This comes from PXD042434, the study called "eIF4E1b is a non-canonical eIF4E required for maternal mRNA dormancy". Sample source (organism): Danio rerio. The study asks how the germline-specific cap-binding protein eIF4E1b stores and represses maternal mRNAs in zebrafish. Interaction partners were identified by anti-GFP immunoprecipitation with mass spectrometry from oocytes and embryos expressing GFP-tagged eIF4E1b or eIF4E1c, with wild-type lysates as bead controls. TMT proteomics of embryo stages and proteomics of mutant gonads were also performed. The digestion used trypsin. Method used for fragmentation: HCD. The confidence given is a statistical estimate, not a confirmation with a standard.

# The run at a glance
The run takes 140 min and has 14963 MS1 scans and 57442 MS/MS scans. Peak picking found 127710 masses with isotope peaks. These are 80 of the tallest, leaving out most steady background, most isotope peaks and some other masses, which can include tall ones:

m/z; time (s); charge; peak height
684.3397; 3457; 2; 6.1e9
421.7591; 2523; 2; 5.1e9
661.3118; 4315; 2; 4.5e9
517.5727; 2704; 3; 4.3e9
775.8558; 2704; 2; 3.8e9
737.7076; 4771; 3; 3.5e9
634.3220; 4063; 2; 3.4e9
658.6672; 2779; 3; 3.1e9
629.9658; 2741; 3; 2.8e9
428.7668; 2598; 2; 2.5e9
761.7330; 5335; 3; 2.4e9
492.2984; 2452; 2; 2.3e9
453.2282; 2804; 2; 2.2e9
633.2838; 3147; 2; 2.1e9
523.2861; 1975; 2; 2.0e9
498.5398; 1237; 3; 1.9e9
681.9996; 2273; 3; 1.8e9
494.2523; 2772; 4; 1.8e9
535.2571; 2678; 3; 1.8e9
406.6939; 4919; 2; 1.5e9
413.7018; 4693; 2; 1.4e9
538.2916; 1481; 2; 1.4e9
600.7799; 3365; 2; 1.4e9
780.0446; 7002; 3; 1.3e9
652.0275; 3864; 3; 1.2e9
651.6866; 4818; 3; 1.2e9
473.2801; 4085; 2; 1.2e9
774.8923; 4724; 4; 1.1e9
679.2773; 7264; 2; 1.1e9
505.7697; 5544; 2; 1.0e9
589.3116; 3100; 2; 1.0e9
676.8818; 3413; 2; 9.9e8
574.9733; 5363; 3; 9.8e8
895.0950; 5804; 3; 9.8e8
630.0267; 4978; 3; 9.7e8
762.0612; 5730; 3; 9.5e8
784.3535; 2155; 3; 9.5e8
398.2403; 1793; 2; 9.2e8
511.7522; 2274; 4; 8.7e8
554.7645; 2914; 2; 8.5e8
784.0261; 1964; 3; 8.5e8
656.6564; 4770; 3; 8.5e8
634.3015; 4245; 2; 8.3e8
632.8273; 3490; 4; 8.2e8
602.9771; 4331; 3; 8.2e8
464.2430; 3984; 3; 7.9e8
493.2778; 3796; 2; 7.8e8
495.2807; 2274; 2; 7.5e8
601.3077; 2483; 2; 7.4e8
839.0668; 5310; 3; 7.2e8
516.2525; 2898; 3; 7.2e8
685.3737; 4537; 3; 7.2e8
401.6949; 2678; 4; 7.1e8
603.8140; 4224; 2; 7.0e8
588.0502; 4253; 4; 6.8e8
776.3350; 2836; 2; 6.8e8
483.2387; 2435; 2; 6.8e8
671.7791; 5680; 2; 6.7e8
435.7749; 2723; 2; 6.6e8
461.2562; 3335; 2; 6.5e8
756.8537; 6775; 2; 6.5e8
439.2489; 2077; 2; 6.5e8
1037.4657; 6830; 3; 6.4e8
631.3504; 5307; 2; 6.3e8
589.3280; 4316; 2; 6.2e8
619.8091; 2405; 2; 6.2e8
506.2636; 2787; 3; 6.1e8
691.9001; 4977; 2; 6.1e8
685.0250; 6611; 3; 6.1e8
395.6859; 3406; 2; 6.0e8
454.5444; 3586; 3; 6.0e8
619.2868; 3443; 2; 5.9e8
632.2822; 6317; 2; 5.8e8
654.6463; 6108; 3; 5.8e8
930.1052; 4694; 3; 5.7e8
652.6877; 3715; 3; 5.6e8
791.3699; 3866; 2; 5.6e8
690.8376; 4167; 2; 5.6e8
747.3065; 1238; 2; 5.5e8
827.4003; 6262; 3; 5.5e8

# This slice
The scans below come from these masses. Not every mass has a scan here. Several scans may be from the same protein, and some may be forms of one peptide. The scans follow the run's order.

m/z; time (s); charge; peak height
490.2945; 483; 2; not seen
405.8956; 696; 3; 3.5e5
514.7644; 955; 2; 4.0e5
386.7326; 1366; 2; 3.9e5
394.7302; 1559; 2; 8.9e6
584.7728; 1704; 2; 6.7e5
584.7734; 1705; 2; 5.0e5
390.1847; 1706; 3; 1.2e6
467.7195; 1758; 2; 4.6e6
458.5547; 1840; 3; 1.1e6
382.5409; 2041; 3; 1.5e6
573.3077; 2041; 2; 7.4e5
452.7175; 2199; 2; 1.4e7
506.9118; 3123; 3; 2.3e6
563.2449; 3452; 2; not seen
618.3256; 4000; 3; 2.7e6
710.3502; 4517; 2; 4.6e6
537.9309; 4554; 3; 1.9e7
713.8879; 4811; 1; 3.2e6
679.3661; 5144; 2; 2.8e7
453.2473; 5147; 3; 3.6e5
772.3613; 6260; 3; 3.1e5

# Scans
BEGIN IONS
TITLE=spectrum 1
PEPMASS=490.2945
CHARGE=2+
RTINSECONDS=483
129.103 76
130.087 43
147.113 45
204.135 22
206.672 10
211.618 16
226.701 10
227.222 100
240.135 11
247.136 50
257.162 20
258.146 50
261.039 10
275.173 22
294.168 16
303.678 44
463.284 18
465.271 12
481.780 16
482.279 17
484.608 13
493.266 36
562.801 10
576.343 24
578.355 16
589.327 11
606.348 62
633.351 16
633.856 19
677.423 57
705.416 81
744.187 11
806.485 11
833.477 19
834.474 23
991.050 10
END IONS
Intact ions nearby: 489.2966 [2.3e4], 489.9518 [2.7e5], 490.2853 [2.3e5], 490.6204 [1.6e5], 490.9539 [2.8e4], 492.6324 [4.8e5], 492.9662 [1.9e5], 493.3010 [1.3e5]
Peptide matches:
- RHQALVQK [99%]
Assignments:
  147.113 y1
  275.173 y2
  294.168 b2
  493.266 b4
  247.136 b4++
  606.348 b5
  303.678 b5++
  705.416 b6
  833.477 b7
  129.103 y1-H2O
  130.087 y1-NH3
  257.162 y2-H2O
  258.146 y2-NH3
  589.327 b5-NH3
  465.271 a4
  578.355 a5
  677.423 a6
  481.780 precursor-NH3++
  482.279 precursor-NH3++ iso1

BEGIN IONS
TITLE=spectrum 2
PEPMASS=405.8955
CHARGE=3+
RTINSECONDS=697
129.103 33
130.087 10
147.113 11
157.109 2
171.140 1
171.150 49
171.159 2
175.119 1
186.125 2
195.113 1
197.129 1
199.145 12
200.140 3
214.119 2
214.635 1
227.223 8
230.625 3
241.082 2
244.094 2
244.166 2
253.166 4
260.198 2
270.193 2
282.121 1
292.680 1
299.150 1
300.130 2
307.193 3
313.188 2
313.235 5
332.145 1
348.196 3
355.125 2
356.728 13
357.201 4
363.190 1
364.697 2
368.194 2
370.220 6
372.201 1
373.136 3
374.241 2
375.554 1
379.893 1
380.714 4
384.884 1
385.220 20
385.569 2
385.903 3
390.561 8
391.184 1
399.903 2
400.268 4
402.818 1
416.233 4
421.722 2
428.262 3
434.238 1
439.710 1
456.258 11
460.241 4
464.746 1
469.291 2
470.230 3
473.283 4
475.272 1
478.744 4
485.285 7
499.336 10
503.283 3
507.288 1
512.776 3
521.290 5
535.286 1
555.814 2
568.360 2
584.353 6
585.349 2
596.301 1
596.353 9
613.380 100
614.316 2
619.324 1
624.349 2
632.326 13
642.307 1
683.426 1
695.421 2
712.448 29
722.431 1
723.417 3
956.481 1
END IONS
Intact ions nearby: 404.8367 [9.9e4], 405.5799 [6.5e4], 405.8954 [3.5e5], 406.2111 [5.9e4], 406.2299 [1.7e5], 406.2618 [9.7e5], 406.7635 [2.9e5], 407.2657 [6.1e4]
Peptide matches:
- LRDAKEENIK [99%]
Assignments:
  147.113 y1
  260.198 y2
  374.241 y3
  503.283 y4
  632.326 y5
  380.714 y6++
  416.233 y7++
  270.193 b2
  385.220 b3
  456.258 b4
  584.353 b5
  292.680 b5++
  357.201 b6++
  421.722 b7++
  956.481 b8
  478.744 b8++
  535.286 b9++
  129.103 y1-H2O
  130.087 y1-NH3
  614.316 y5-H2O
  372.201 y6-NH3++
  464.746 y8-H2O++
  253.166 b2-NH3
  368.194 b3-NH3
  348.196 b6-H2O++
  470.230 b8-NH3++
  428.262 a4
  355.125 internal-EEN-H2O
  373.136 internal-EEN

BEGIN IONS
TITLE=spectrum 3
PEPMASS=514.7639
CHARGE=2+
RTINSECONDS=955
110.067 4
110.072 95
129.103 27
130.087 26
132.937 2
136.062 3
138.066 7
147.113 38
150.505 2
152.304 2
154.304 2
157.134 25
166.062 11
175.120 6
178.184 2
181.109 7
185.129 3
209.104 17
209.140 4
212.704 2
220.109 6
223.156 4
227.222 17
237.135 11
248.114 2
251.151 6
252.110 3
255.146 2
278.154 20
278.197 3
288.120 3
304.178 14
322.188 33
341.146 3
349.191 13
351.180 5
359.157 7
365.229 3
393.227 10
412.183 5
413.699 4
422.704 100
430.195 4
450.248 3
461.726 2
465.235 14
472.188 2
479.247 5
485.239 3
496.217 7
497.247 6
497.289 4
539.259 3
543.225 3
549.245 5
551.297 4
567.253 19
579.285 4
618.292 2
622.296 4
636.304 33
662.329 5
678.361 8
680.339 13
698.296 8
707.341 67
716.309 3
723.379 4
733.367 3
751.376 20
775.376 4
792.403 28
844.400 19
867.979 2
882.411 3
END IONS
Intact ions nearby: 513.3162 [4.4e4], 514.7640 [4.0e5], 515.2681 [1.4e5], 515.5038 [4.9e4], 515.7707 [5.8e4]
Peptide matches:
- ALHAGTEAMK [99%]
Assignments:
  147.113 y1
  278.154 y2
  349.191 y3
  579.285 y5
  636.304 y6
  707.341 y7
  844.400 y8
  422.704 y8++
  479.247 y9++
  185.129 b2
  322.188 b3
  393.227 b4
  450.248 b5
  551.297 b6
  680.339 b7
  751.376 b8
  882.411 b9
  129.103 y1-H2O
  130.087 y1-NH3
  618.292 y6-H2O
  413.699 y8-H2O++
  304.178 b3-H2O
  662.329 b7-H2O
  733.367 b8-H2O
  157.134 a2
  365.229 a4
  723.379 a8
  181.109 internal-HA-CO
  209.104 internal-HA
  223.156 internal-LH-CO
  251.151 internal-LH
  288.120 internal-GTE
  359.157 internal-AGTE
  110.072 immonium H

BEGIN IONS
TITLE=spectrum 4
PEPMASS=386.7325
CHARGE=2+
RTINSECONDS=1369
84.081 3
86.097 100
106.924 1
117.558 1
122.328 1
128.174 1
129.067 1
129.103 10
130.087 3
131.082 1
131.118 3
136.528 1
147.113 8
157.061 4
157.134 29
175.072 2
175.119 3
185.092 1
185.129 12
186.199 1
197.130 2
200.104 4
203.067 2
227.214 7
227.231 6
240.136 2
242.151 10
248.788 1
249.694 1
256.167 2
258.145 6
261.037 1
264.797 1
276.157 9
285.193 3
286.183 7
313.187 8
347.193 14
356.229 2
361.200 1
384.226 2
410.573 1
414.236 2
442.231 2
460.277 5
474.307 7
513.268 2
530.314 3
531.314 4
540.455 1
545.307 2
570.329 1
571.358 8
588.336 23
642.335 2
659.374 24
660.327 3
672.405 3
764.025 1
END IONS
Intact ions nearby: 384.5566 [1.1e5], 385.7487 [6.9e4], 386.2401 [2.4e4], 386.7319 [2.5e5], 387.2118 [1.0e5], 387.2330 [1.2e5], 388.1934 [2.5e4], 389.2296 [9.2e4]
Peptide matches:
- LAGALAEK [99%]
Assignments:
  147.113 y1
  276.157 y2
  347.193 y3
  460.277 y4
  531.314 y5
  588.336 y6
  659.374 y7
  185.129 b2
  242.151 b3
  313.187 b4
  129.103 y1-H2O
  130.087 y1-NH3
  258.145 y2-H2O
  570.329 y6-H2O
  157.134 a2
  285.193 a4
  129.067 internal-AG
  200.104 internal-AGA
  256.167 internal-ALA
  84.081 immonium K-NH3
  86.097 immonium L/I

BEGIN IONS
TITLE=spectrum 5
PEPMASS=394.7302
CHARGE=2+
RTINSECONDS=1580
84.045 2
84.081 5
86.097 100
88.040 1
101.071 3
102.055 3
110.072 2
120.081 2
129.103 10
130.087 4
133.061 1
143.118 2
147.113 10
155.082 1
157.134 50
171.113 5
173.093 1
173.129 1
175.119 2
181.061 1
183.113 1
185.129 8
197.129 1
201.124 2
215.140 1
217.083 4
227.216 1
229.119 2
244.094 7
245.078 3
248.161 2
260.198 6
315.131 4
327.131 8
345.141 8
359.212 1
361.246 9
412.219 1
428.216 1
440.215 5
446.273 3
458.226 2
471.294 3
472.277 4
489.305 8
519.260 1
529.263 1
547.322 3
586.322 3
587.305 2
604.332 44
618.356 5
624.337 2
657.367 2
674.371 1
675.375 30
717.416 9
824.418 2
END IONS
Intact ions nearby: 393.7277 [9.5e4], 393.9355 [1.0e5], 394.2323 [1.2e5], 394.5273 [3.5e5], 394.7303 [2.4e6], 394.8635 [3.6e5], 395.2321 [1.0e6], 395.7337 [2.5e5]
Peptide matches:
- ALDQTLK [99%]
Assignments:
  147.113 y1
  260.198 y2
  361.246 y3
  489.305 y4
  604.332 y5
  717.416 y6
  359.212 y6++
  185.129 b2
  428.216 b4
  529.263 b5
  129.103 y1-H2O
  130.087 y1-NH3
  471.294 y4-H2O
  472.277 y4-NH3
  586.322 y5-H2O
  587.305 y5-NH3
  624.337 b6-H2O
  157.134 a2
  197.129 internal-TL-H2O
  201.124 internal-LD-CO
  215.140 internal-TL
  229.119 internal-LD
  244.094 internal-DQ
  327.131 internal-DQT-H2O
  345.141 internal-DQT
  458.226 internal-LDQT
  84.045 immonium Q-NH3
  84.081 immonium K-NH3
  86.097 immonium L/I
  88.040 immonium D
  101.071 immonium Q

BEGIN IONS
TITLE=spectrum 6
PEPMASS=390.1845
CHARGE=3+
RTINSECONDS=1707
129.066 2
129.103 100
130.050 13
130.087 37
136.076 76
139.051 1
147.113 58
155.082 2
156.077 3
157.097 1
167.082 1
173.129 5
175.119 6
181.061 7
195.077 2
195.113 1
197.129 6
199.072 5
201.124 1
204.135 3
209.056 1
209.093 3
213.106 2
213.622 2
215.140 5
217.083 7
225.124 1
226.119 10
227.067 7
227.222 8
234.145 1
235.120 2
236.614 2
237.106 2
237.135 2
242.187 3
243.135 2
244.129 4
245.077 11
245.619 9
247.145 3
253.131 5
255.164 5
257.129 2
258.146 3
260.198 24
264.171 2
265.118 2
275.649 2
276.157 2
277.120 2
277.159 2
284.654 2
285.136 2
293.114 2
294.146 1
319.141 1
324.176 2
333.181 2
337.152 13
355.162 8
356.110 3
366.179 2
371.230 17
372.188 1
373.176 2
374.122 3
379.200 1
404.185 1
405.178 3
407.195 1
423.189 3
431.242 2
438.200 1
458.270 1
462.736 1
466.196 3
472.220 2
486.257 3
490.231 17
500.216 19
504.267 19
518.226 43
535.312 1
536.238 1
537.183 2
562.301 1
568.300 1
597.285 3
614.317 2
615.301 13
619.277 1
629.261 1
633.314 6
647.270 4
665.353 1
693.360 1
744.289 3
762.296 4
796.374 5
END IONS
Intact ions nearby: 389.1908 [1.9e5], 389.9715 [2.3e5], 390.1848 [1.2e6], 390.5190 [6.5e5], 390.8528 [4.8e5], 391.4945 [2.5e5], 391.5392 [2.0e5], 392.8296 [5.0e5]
Peptide matches:
- EDKYEDEIK [99%]
Assignments:
  147.113 y1
  260.198 y2
  504.267 y4
  633.314 y5
  796.374 y6
  462.736 y7++
  245.077 b2
  373.176 b3
  536.238 b4
  129.103 y1-H2O
  130.087 y1-NH3
  242.187 y2-H2O
  371.230 y3-H2O
  486.257 y4-H2O
  615.301 y5-H2O
  227.067 b2-H2O
  355.162 b3-H2O
  518.226 b4-H2O
  647.270 b5-H2O
  762.296 b6-H2O
  217.083 a2
  215.140 internal-EI-CO
  225.124 internal-EI-H2O
  243.135 internal-EI
  244.129 internal-DK
  265.118 internal-YE-CO
  293.114 internal-YE
  356.110 internal-EDE-H2O
  374.122 internal-EDE
  407.195 internal-DKY
  537.183 internal-YEDE
  136.076 immonium Y

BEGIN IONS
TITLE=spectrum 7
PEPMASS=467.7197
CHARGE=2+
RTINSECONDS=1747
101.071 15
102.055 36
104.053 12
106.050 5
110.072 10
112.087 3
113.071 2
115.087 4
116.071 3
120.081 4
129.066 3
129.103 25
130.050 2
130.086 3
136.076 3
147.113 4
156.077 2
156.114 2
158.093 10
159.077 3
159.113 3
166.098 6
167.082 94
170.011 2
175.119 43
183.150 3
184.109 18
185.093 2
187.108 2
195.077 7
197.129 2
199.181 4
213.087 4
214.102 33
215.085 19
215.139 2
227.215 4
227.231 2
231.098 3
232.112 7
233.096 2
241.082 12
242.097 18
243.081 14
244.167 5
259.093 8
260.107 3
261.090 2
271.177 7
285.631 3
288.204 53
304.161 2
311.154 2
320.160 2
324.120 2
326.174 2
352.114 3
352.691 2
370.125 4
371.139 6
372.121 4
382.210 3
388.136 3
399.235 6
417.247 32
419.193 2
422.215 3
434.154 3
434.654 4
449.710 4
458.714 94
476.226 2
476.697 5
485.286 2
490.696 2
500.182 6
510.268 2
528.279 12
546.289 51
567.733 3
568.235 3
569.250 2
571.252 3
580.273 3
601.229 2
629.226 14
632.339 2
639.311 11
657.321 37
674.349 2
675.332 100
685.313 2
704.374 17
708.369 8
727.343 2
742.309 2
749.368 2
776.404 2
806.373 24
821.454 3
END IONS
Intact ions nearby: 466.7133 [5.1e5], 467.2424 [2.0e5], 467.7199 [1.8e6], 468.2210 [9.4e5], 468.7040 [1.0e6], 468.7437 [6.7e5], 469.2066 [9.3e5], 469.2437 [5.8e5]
Peptide matches:
- QMEEELR [99%]
Assignments:
  175.119 y1
  288.204 y2
  417.247 y3
  546.289 y4
  675.332 y5
  806.373 y6
  260.107 b2
  158.093 y1-NH3
  271.177 y2-NH3
  399.235 y3-H2O
  528.279 y4-H2O
  657.321 y5-H2O
  242.097 b2-H2O
  243.081 b2-NH3
  371.139 b3-H2O
  372.121 b3-NH3
  500.182 b4-H2O
  629.226 b5-H2O
  742.309 b6-H2O
  101.071 a1
  232.112 a2
  458.714 precursor-H2O++
  231.098 internal-EE-CO
  233.096 internal-ME-CO
  241.082 internal-EE-H2O
  259.093 internal-EE
  261.090 internal-ME
  370.125 internal-EEE-H2O
  388.136 internal-EEE
  102.055 immonium E
  104.053 immonium M
  112.087 immonium R-NH3

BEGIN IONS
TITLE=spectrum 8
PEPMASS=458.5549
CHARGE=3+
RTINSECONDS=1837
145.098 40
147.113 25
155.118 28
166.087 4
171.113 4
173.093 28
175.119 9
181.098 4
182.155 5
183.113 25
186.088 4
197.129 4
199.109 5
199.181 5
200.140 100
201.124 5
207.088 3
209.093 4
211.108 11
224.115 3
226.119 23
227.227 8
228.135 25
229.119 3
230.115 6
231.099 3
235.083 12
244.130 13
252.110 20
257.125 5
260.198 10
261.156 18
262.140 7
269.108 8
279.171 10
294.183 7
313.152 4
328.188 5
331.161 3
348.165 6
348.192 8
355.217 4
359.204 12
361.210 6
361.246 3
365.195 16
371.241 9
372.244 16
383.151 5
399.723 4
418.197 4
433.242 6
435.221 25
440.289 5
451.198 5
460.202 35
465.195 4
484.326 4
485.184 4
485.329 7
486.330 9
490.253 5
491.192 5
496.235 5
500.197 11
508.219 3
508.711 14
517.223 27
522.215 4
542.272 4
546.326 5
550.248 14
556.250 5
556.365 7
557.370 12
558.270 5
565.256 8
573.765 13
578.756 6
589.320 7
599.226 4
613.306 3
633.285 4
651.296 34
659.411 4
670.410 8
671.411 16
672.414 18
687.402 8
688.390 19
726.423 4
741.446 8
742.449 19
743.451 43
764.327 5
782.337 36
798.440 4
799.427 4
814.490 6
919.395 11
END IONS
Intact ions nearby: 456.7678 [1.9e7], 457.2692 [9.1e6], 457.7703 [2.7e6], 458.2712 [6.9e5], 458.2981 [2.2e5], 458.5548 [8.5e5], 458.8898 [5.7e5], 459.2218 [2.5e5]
Peptide matches:
- NIINHMTDSSNK [99%]
Assignments:
  147.113 y1
  261.156 y2
  348.192 y3
  435.221 y4
  550.248 y5
  651.296 y6
  782.337 y7
  919.395 y8
  460.202 y8++
  517.223 y9++
  573.765 y10++
  228.135 b2
  244.130 y2-NH3
  331.161 y3-NH3
  166.087 y3-NH3++
  418.197 y4-NH3
  633.285 y6-H2O
  764.327 y7-H2O
  451.198 y8-H2O++
  508.219 y9-H2O++
  508.711 y9-NH3++
  565.256 y10-NH3++
  211.108 b2-NH3
  200.140 a2
  224.115 internal-NH-CO
  252.110 internal-NH
  269.108 internal-HM
  365.195 internal-INH
  383.151 internal-NHM
  485.184 internal-HMTD
  496.235 internal-INHM

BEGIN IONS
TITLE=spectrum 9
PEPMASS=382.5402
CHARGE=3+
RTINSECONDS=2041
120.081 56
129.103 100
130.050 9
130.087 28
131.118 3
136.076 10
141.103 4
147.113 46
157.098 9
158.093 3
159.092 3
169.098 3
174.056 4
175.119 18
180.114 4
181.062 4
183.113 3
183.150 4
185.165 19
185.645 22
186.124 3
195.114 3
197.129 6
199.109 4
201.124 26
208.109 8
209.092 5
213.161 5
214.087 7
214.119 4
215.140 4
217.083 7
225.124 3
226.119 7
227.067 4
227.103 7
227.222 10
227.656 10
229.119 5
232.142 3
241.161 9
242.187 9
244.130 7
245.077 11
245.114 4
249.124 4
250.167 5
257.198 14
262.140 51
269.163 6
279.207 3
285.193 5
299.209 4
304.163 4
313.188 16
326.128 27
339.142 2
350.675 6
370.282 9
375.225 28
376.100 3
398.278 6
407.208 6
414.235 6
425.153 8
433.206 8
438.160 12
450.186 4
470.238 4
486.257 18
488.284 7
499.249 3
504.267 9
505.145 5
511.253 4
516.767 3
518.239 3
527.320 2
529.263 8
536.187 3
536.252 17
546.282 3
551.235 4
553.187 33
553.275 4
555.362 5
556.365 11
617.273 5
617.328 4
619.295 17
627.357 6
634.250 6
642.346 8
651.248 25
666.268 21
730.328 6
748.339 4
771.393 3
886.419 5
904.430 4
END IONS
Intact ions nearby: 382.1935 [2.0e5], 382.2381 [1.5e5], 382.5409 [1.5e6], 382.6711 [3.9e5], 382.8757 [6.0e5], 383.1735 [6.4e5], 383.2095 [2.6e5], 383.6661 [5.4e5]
Peptide matches:
- LKGVEDELDK [99%]
Assignments:
  147.113 y1
  262.140 y2
  375.225 y3
  504.267 y4
  619.295 y5
  748.339 y6
  904.430 y8
  516.767 y9++
  242.187 b2
  299.209 b3
  398.278 b4
  527.320 b5
  642.346 b6
  771.393 b7
  129.103 y1-H2O
  130.087 y1-NH3
  244.130 y2-H2O
  245.114 y2-NH3
  486.257 y4-H2O
  730.328 y6-H2O
  886.419 y8-H2O
  141.103 b3-H2O++
  370.282 a4
  285.193 internal-KGV
  414.235 internal-KGVE

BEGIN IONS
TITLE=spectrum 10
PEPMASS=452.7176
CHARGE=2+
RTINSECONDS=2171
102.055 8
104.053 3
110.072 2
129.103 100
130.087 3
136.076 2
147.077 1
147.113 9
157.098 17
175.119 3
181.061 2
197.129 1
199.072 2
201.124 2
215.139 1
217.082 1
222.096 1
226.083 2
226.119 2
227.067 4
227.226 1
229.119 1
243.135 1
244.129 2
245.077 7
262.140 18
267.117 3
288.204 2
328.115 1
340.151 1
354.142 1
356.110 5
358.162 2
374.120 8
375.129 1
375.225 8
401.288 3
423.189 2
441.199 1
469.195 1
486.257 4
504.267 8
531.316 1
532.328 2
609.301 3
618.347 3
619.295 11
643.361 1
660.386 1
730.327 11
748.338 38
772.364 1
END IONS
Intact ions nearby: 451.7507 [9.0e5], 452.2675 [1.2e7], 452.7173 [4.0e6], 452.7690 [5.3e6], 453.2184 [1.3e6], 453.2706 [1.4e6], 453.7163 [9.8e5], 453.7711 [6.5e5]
Against scan 9, the neutral mass is about 241.18 Da lighter. Recurring here: scan 9's y1, y2, y3, y4, y5 and y6. Moved by the same mass: scan 9's b4 to 157.098 (b2 here).
Peptide matches:
- GVEDELDK [99%]
Assignments:
  147.113 y1
  262.140 y2
  375.225 y3
  504.267 y4
  619.295 y5
  748.338 y6
  157.098 b2
  130.087 y1-NH3
  244.129 y2-H2O
  486.257 y4-H2O
  730.327 y6-H2O
  129.103 a2
  201.124 internal-VE-CO
  215.139 internal-EL-CO
  217.082 internal-ED-CO
  227.067 internal-ED-H2O
  229.119 internal-VE
  243.135 internal-EL
  245.077 internal-ED
  340.151 internal-DEL-H2O
  356.110 internal-EDE-H2O
  358.162 internal-DEL
  374.120 internal-EDE
  102.055 immonium E

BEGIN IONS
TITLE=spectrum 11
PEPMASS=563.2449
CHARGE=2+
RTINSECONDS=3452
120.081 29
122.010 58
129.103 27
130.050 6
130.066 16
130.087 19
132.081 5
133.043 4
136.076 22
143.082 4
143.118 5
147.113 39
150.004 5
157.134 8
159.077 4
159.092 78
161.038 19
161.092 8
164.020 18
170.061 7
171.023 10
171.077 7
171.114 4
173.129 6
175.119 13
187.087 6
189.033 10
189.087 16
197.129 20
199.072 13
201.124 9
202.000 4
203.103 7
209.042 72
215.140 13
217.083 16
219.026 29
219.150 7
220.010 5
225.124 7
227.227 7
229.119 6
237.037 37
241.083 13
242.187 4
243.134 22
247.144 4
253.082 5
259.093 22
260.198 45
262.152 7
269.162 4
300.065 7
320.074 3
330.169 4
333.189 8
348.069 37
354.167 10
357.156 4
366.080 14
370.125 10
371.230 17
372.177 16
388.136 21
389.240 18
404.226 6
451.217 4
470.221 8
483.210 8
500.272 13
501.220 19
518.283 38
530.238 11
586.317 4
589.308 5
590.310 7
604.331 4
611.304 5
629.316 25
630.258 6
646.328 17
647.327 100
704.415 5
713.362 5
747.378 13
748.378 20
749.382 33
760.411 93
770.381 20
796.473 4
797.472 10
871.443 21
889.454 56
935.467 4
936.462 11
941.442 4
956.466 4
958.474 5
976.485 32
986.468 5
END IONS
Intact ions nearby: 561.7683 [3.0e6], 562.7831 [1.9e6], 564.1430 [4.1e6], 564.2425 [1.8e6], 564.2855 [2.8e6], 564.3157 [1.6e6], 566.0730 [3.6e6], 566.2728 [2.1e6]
Peptide matches:
- C[+45.9877]SELEEELK [90%]
Assignments:
  147.113 y1
  260.198 y2
  389.240 y3
  518.283 y4
  647.327 y5
  760.411 y6
  889.454 y7
  976.485 y8
  237.037 b2
  366.080 b3
  129.103 y1-H2O
  130.087 y1-NH3
  242.187 y2-H2O
  371.230 y3-H2O
  500.272 y4-H2O
  629.316 y5-H2O
  871.443 y7-H2O
  958.474 y8-H2O
  219.026 b2-H2O
  348.069 b3-H2O
  122.010 a1
  209.042 a2
  189.087 internal-SE-CO
  199.072 internal-SE-H2O
  215.140 internal-EL-CO
  217.083 internal-SE
  225.124 internal-EL-H2O
  241.083 internal-EE-H2O
  243.134 internal-EL
  259.093 internal-EE
  330.169 internal-SEL
  354.167 internal-ELE-H2O
  370.125 internal-EEE-H2O
  372.177 internal-ELE
  388.136 internal-EEE
  501.220 internal-ELEE

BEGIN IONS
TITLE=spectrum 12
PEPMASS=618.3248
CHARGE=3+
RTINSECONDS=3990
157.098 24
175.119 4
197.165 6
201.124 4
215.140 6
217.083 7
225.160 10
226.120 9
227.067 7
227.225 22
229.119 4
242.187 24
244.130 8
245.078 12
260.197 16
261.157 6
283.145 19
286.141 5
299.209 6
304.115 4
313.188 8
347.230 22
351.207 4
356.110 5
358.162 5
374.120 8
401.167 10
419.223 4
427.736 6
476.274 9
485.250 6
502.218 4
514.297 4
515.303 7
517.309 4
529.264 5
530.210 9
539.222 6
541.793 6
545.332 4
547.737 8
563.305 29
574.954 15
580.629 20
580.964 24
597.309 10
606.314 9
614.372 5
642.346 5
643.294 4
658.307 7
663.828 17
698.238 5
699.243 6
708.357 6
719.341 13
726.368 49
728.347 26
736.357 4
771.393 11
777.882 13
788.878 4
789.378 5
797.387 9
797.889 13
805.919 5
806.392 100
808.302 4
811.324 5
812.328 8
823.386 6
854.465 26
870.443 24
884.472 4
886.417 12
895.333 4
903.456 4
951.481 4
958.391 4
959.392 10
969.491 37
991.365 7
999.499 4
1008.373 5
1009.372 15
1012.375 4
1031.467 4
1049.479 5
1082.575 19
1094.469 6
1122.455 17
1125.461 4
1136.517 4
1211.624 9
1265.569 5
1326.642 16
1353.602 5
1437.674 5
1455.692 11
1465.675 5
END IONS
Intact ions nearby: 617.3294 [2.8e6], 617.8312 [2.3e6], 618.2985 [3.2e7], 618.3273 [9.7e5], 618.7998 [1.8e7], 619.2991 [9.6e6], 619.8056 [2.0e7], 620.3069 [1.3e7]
Against scan 9, this peptide measures about 707.35 Da heavier. Recurring here: that scan's b2, b3, b6 and b7. Shifted by that mass: that scan's y1 to 854.465 (y7 here), y2 to 969.491 (y8 here), y3 to 1082.575 (y9 here), y4 to 1211.624 (y10 here), y5 to 1326.642 (y11 here).
Peptide matches:
- LKGVEDELDKYSESLK [99%]
Assignments:
  260.197 y2
  347.230 y3
  476.274 y4
  563.305 y5
  726.368 y6
  854.465 y7
  427.736 y7++
  969.491 y8
  485.250 y8++
  1082.575 y9
  541.793 y9++
  1211.624 y10
  606.314 y10++
  1326.642 y11
  663.828 y11++
  1455.692 y12
  728.347 y12++
  777.882 y13++
  806.392 y14++
  870.443 y15++
  580.629 y15+++
  242.187 b2
  299.209 b3
  642.346 b6
  771.393 b7
  884.472 b8
  999.499 b9
  797.387 b14++
  708.357 y6-H2O
  419.223 y7-NH3++
  951.481 y8-H2O
  597.309 y10-H2O++
  1437.674 y12-H2O
  719.341 y12-H2O++
  797.889 y14-NH3++
  225.160 b2-NH3
  788.878 b14-NH3++
  157.098 internal-GV
  201.124 internal-SL
  217.083 internal-SE
  227.067 internal-ED-H2O
  229.119 internal-VE
  244.130 internal-DK
  245.078 internal-ED
  286.141 internal-GVE
  304.115 internal-SES
  356.110 internal-EDE-H2O
  358.162 internal-DEL
  374.120 internal-EDE
  401.167 internal-GVED
  580.964 y15+++ iso1
  789.378 b14-NH3++ iso1

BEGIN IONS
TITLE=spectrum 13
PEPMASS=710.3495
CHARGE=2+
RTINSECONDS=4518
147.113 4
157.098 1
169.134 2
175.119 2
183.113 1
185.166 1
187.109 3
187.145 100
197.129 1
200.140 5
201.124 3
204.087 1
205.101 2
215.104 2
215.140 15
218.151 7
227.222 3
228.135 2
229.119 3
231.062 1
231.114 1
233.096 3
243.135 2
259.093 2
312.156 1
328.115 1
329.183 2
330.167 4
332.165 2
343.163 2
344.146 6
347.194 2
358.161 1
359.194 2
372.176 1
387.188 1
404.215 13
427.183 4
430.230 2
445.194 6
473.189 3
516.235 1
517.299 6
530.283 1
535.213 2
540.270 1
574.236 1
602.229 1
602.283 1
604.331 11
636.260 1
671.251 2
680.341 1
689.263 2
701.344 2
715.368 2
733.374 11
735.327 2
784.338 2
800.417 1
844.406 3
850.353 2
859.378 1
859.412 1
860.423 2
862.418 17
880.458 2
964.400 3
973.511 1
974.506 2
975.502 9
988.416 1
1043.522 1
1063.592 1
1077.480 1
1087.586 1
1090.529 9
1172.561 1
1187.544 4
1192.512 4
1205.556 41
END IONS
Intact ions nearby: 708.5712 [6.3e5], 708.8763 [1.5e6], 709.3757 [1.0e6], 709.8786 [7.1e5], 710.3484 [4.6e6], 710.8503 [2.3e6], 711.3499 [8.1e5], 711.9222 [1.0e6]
Peptide matches:
- TIDDLEESLGEAK [99%]
Assignments:
  147.113 y1
  218.151 y2
  347.194 y3
  404.215 y4
  517.299 y5
  604.331 y6
  733.374 y7
  862.418 y8
  975.502 y9
  1090.529 y10
  1205.556 y11
  215.140 b2
  330.167 b3
  445.194 b4
  200.140 y2-H2O
  201.124 y2-NH3
  329.183 y3-H2O
  387.188 y4-NH3
  715.368 y7-H2O
  844.406 y8-H2O
  1187.544 y11-H2O
  197.129 b2-H2O
  312.156 b3-H2O
  427.183 b4-H2O
  540.270 b5-H2O
  187.145 a2
  701.344 precursor-H2O++
  229.119 internal-ID
  231.062 internal-DD
  243.135 internal-LE
  259.093 internal-EE
  344.146 internal-IDD
  358.161 internal-DLE
  372.176 internal-LEE
  473.189 internal-DDLE

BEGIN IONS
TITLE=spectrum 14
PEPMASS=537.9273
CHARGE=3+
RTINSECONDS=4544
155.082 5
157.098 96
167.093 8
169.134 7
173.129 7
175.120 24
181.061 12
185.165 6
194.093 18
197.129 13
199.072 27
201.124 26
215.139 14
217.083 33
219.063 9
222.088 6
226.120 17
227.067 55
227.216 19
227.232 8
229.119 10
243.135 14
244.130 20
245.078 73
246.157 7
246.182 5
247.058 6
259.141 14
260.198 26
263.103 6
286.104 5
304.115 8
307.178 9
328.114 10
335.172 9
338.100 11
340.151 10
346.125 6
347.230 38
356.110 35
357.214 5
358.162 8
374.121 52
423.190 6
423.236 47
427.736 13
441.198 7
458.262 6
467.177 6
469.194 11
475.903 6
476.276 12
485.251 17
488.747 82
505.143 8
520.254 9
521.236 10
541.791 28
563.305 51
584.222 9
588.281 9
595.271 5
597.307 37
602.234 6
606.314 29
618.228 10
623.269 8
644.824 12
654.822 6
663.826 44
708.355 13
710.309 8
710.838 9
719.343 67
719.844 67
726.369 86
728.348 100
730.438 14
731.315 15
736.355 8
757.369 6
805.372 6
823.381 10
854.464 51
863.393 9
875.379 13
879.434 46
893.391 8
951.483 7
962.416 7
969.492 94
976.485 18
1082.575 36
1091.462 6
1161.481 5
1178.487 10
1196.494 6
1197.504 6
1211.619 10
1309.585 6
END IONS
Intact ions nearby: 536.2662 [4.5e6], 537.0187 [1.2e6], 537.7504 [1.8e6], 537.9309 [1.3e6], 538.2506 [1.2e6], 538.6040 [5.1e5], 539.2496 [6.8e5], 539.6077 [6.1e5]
Relative to scan 12, the neutral mass is about 241.19 Da lighter. Recurring here: that scan's y8, y8++, y9, y9++, y10, y10++, y11++ and y12++.
Peptide matches:
- GVEDELDKYSESLK [90%]
Assignments:
  260.198 y2
  347.230 y3
  476.276 y4
  563.305 y5
  726.369 y6
  854.464 y7
  427.736 y7++
  969.492 y8
  485.251 y8++
  1082.575 y9
  541.791 y9++
  1211.619 y10
  606.314 y10++
  663.826 y11++
  728.348 y12++
  157.098 b2
  458.262 y4-H2O
  708.355 y6-H2O
  951.483 y8-H2O
  597.307 y10-H2O++
  654.822 y11-H2O++
  719.343 y12-H2O++
  173.129 internal-SL-CO
  199.072 internal-SE-H2O
  201.124 internal-SL
  215.139 internal-EL-CO
  217.083 internal-SE
  227.067 internal-ED-H2O
  229.119 internal-VE
  243.135 internal-EL
  244.130 internal-DK
  245.078 internal-ED
  286.104 internal-SES-H2O
  304.115 internal-SES
  340.151 internal-DEL-H2O
  356.110 internal-EDE-H2O
  357.214 internal-LDK
  358.162 internal-DEL
  374.121 internal-EDE
  467.177 internal-YSES
  719.844 y12-H2O++ iso1

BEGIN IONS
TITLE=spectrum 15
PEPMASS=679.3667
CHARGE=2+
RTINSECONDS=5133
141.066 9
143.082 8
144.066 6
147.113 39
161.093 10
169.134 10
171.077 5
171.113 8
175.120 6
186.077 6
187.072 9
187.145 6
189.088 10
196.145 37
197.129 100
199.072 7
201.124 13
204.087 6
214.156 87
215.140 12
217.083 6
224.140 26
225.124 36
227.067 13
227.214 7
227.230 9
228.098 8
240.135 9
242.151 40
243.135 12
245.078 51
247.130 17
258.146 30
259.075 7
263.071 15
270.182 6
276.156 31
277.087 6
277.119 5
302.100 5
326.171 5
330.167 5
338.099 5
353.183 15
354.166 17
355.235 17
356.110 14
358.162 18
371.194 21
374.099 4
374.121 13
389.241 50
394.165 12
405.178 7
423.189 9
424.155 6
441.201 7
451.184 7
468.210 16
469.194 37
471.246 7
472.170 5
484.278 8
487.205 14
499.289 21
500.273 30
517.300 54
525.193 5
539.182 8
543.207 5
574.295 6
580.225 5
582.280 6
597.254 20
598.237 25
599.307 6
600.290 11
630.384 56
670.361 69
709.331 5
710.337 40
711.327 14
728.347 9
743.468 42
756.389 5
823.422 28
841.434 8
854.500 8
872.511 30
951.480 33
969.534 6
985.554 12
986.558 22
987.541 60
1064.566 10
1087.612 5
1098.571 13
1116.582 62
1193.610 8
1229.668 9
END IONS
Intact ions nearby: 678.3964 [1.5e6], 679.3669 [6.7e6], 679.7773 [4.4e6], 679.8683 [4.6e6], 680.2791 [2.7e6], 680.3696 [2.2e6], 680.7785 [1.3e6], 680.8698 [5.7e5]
Peptide matches:
- QLEDELIQLEK [99%]
Assignments:
  147.113 y1
  276.156 y2
  389.241 y3
  517.300 y4
  630.384 y5
  743.468 y6
  872.511 y7
  987.541 y8
  1116.582 y9
  1229.668 y10
  242.151 b2
  371.194 b3
  728.347 b6
  841.434 b7
  258.146 y2-H2O
  499.289 y4-H2O
  500.273 y4-NH3
  854.500 y7-H2O
  969.534 y8-H2O
  1098.571 y9-H2O
  224.140 b2-H2O
  225.124 b2-NH3
  353.183 b3-H2O
  354.166 b3-NH3
  468.210 b4-H2O
  469.194 b4-NH3
  597.254 b5-H2O
  598.237 b5-NH3
  710.337 b6-H2O
  711.327 b6-NH3
  823.422 b7-H2O
  951.480 b8-H2O
  1064.566 b9-H2O
  1193.610 b10-H2O
  214.156 a2
  670.361 precursor-H2O++
  215.140 internal-LE-CO
  217.083 internal-ED-CO
  227.067 internal-ED-H2O
  243.135 internal-LE
  245.078 internal-ED
  355.235 internal-LIQ
  356.110 internal-EDE-H2O
  358.162 internal-LED
  374.121 internal-EDE
  471.246 internal-DELI
  484.278 internal-ELIQ
  487.205 internal-LEDE

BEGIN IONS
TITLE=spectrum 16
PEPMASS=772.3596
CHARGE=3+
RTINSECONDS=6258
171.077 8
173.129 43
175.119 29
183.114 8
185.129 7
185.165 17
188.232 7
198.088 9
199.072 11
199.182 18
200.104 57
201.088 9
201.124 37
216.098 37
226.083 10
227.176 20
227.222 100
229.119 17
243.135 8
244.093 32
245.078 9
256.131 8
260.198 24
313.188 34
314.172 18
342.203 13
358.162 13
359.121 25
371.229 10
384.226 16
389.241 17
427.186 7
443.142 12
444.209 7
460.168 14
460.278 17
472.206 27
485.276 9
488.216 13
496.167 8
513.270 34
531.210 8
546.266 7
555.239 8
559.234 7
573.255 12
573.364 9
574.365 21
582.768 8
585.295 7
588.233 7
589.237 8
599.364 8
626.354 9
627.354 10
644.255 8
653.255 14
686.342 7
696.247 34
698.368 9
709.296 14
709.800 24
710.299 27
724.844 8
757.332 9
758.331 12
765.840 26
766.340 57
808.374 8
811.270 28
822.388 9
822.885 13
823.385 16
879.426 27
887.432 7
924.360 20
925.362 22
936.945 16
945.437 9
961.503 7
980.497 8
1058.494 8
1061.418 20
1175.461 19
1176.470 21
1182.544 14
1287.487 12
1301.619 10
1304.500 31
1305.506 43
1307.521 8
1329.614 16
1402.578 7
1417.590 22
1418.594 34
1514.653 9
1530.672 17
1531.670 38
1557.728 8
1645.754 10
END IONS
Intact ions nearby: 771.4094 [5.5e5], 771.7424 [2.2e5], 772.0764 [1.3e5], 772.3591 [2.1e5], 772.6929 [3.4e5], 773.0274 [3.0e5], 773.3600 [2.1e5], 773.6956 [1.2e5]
Peptide matches:
- VTNEDLILIENHLDAEC[+45.9877]GDR [90%]
Assignments:
  175.119 y1
  496.167 y4
  696.247 y6
  811.270 y7
  924.360 y8
  1061.418 y9
  531.210 y9++
  1175.461 y10
  588.233 y10++
  1304.500 y11
  1417.590 y12
  709.296 y12++
  1530.672 y13
  765.840 y13++
  822.388 y14++
  201.124 b2
  444.209 b4
  559.234 b5
  1287.487 y11-NH3
  757.332 y13-NH3++
  183.114 b2-H2O
  427.186 b4-NH3
  173.129 a2
  342.203 internal-DLI
  358.162 internal-EDL
  359.121 internal-NED
  460.168 internal-TNED
  472.206 internal-NEDL
  709.800 y12++ iso1
  710.299 y12++ iso2
  822.885 y14++ iso1
  823.385 y14++ iso2
  925.362 y8 iso1
  1176.470 y10 iso1
  1305.506 y11 iso1
  1418.594 y12 iso1

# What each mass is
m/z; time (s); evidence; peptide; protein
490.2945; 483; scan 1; RHQALVQK; mrpl21
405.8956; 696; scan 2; LRDAKEENIK; a variant or close relative of tpm2
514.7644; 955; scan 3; ALHAGTEAMK; tkfc
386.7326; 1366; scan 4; LAGALAEK; tkfc
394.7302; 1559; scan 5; ALDQTLK; a variant or close relative of tpm2
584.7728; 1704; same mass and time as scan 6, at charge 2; EDKYEDEIK; a variant or close relative of tpm2
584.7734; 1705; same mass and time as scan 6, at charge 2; EDKYEDEIK; a variant or close relative of tpm2
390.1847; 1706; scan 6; EDKYEDEIK; a variant or close relative of tpm2
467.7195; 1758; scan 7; QMEEELR; a variant or close relative of tpm2
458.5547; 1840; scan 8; NIINHMTDSSNK; tkfc
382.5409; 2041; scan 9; LKGVEDELDK; tpm2
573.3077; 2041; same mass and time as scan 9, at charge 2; LKGVEDELDK; tpm2
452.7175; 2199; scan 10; GVEDELDK; tpm2
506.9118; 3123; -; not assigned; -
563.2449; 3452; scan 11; C[+45.9877]SELEEELK; a variant or close relative of tpm2
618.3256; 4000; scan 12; LKGVEDELDKYSESLK; tpm2
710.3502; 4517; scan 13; TIDDLEESLGEAK; a variant or close relative of tpm2
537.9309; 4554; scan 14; GVEDELDKYSESLK; tpm2
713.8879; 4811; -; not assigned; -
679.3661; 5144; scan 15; QLEDELIQLEK; a variant or close relative of tpm2
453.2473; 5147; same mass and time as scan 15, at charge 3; QLEDELIQLEK; a variant or close relative of tpm2
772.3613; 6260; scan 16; VTNEDLILIENHLDAEC[+45.9877]GDR; mrpl21

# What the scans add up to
- Scans 1 and 16: 2 peptides of Large ribosomal subunit protein bL21m (mrpl21, Q05AN2). These scans cover residues 78-85 and 111-130 of its 208 residues.
- Scans 2, 5, 6, 7, 9, 10, 11, 12, 13, 14 and 15: 11 peptides of Tropomyosin 2 (beta) (tpm2, A0A0R4IM99) or of its close relatives.
- Scans 3, 4 and 8: 3 peptides of Triokinase/FMN cyclase (tkfc, Q08CB4). These scans cover residues 164-171, 241-252 and 474-483 of its 576 residues.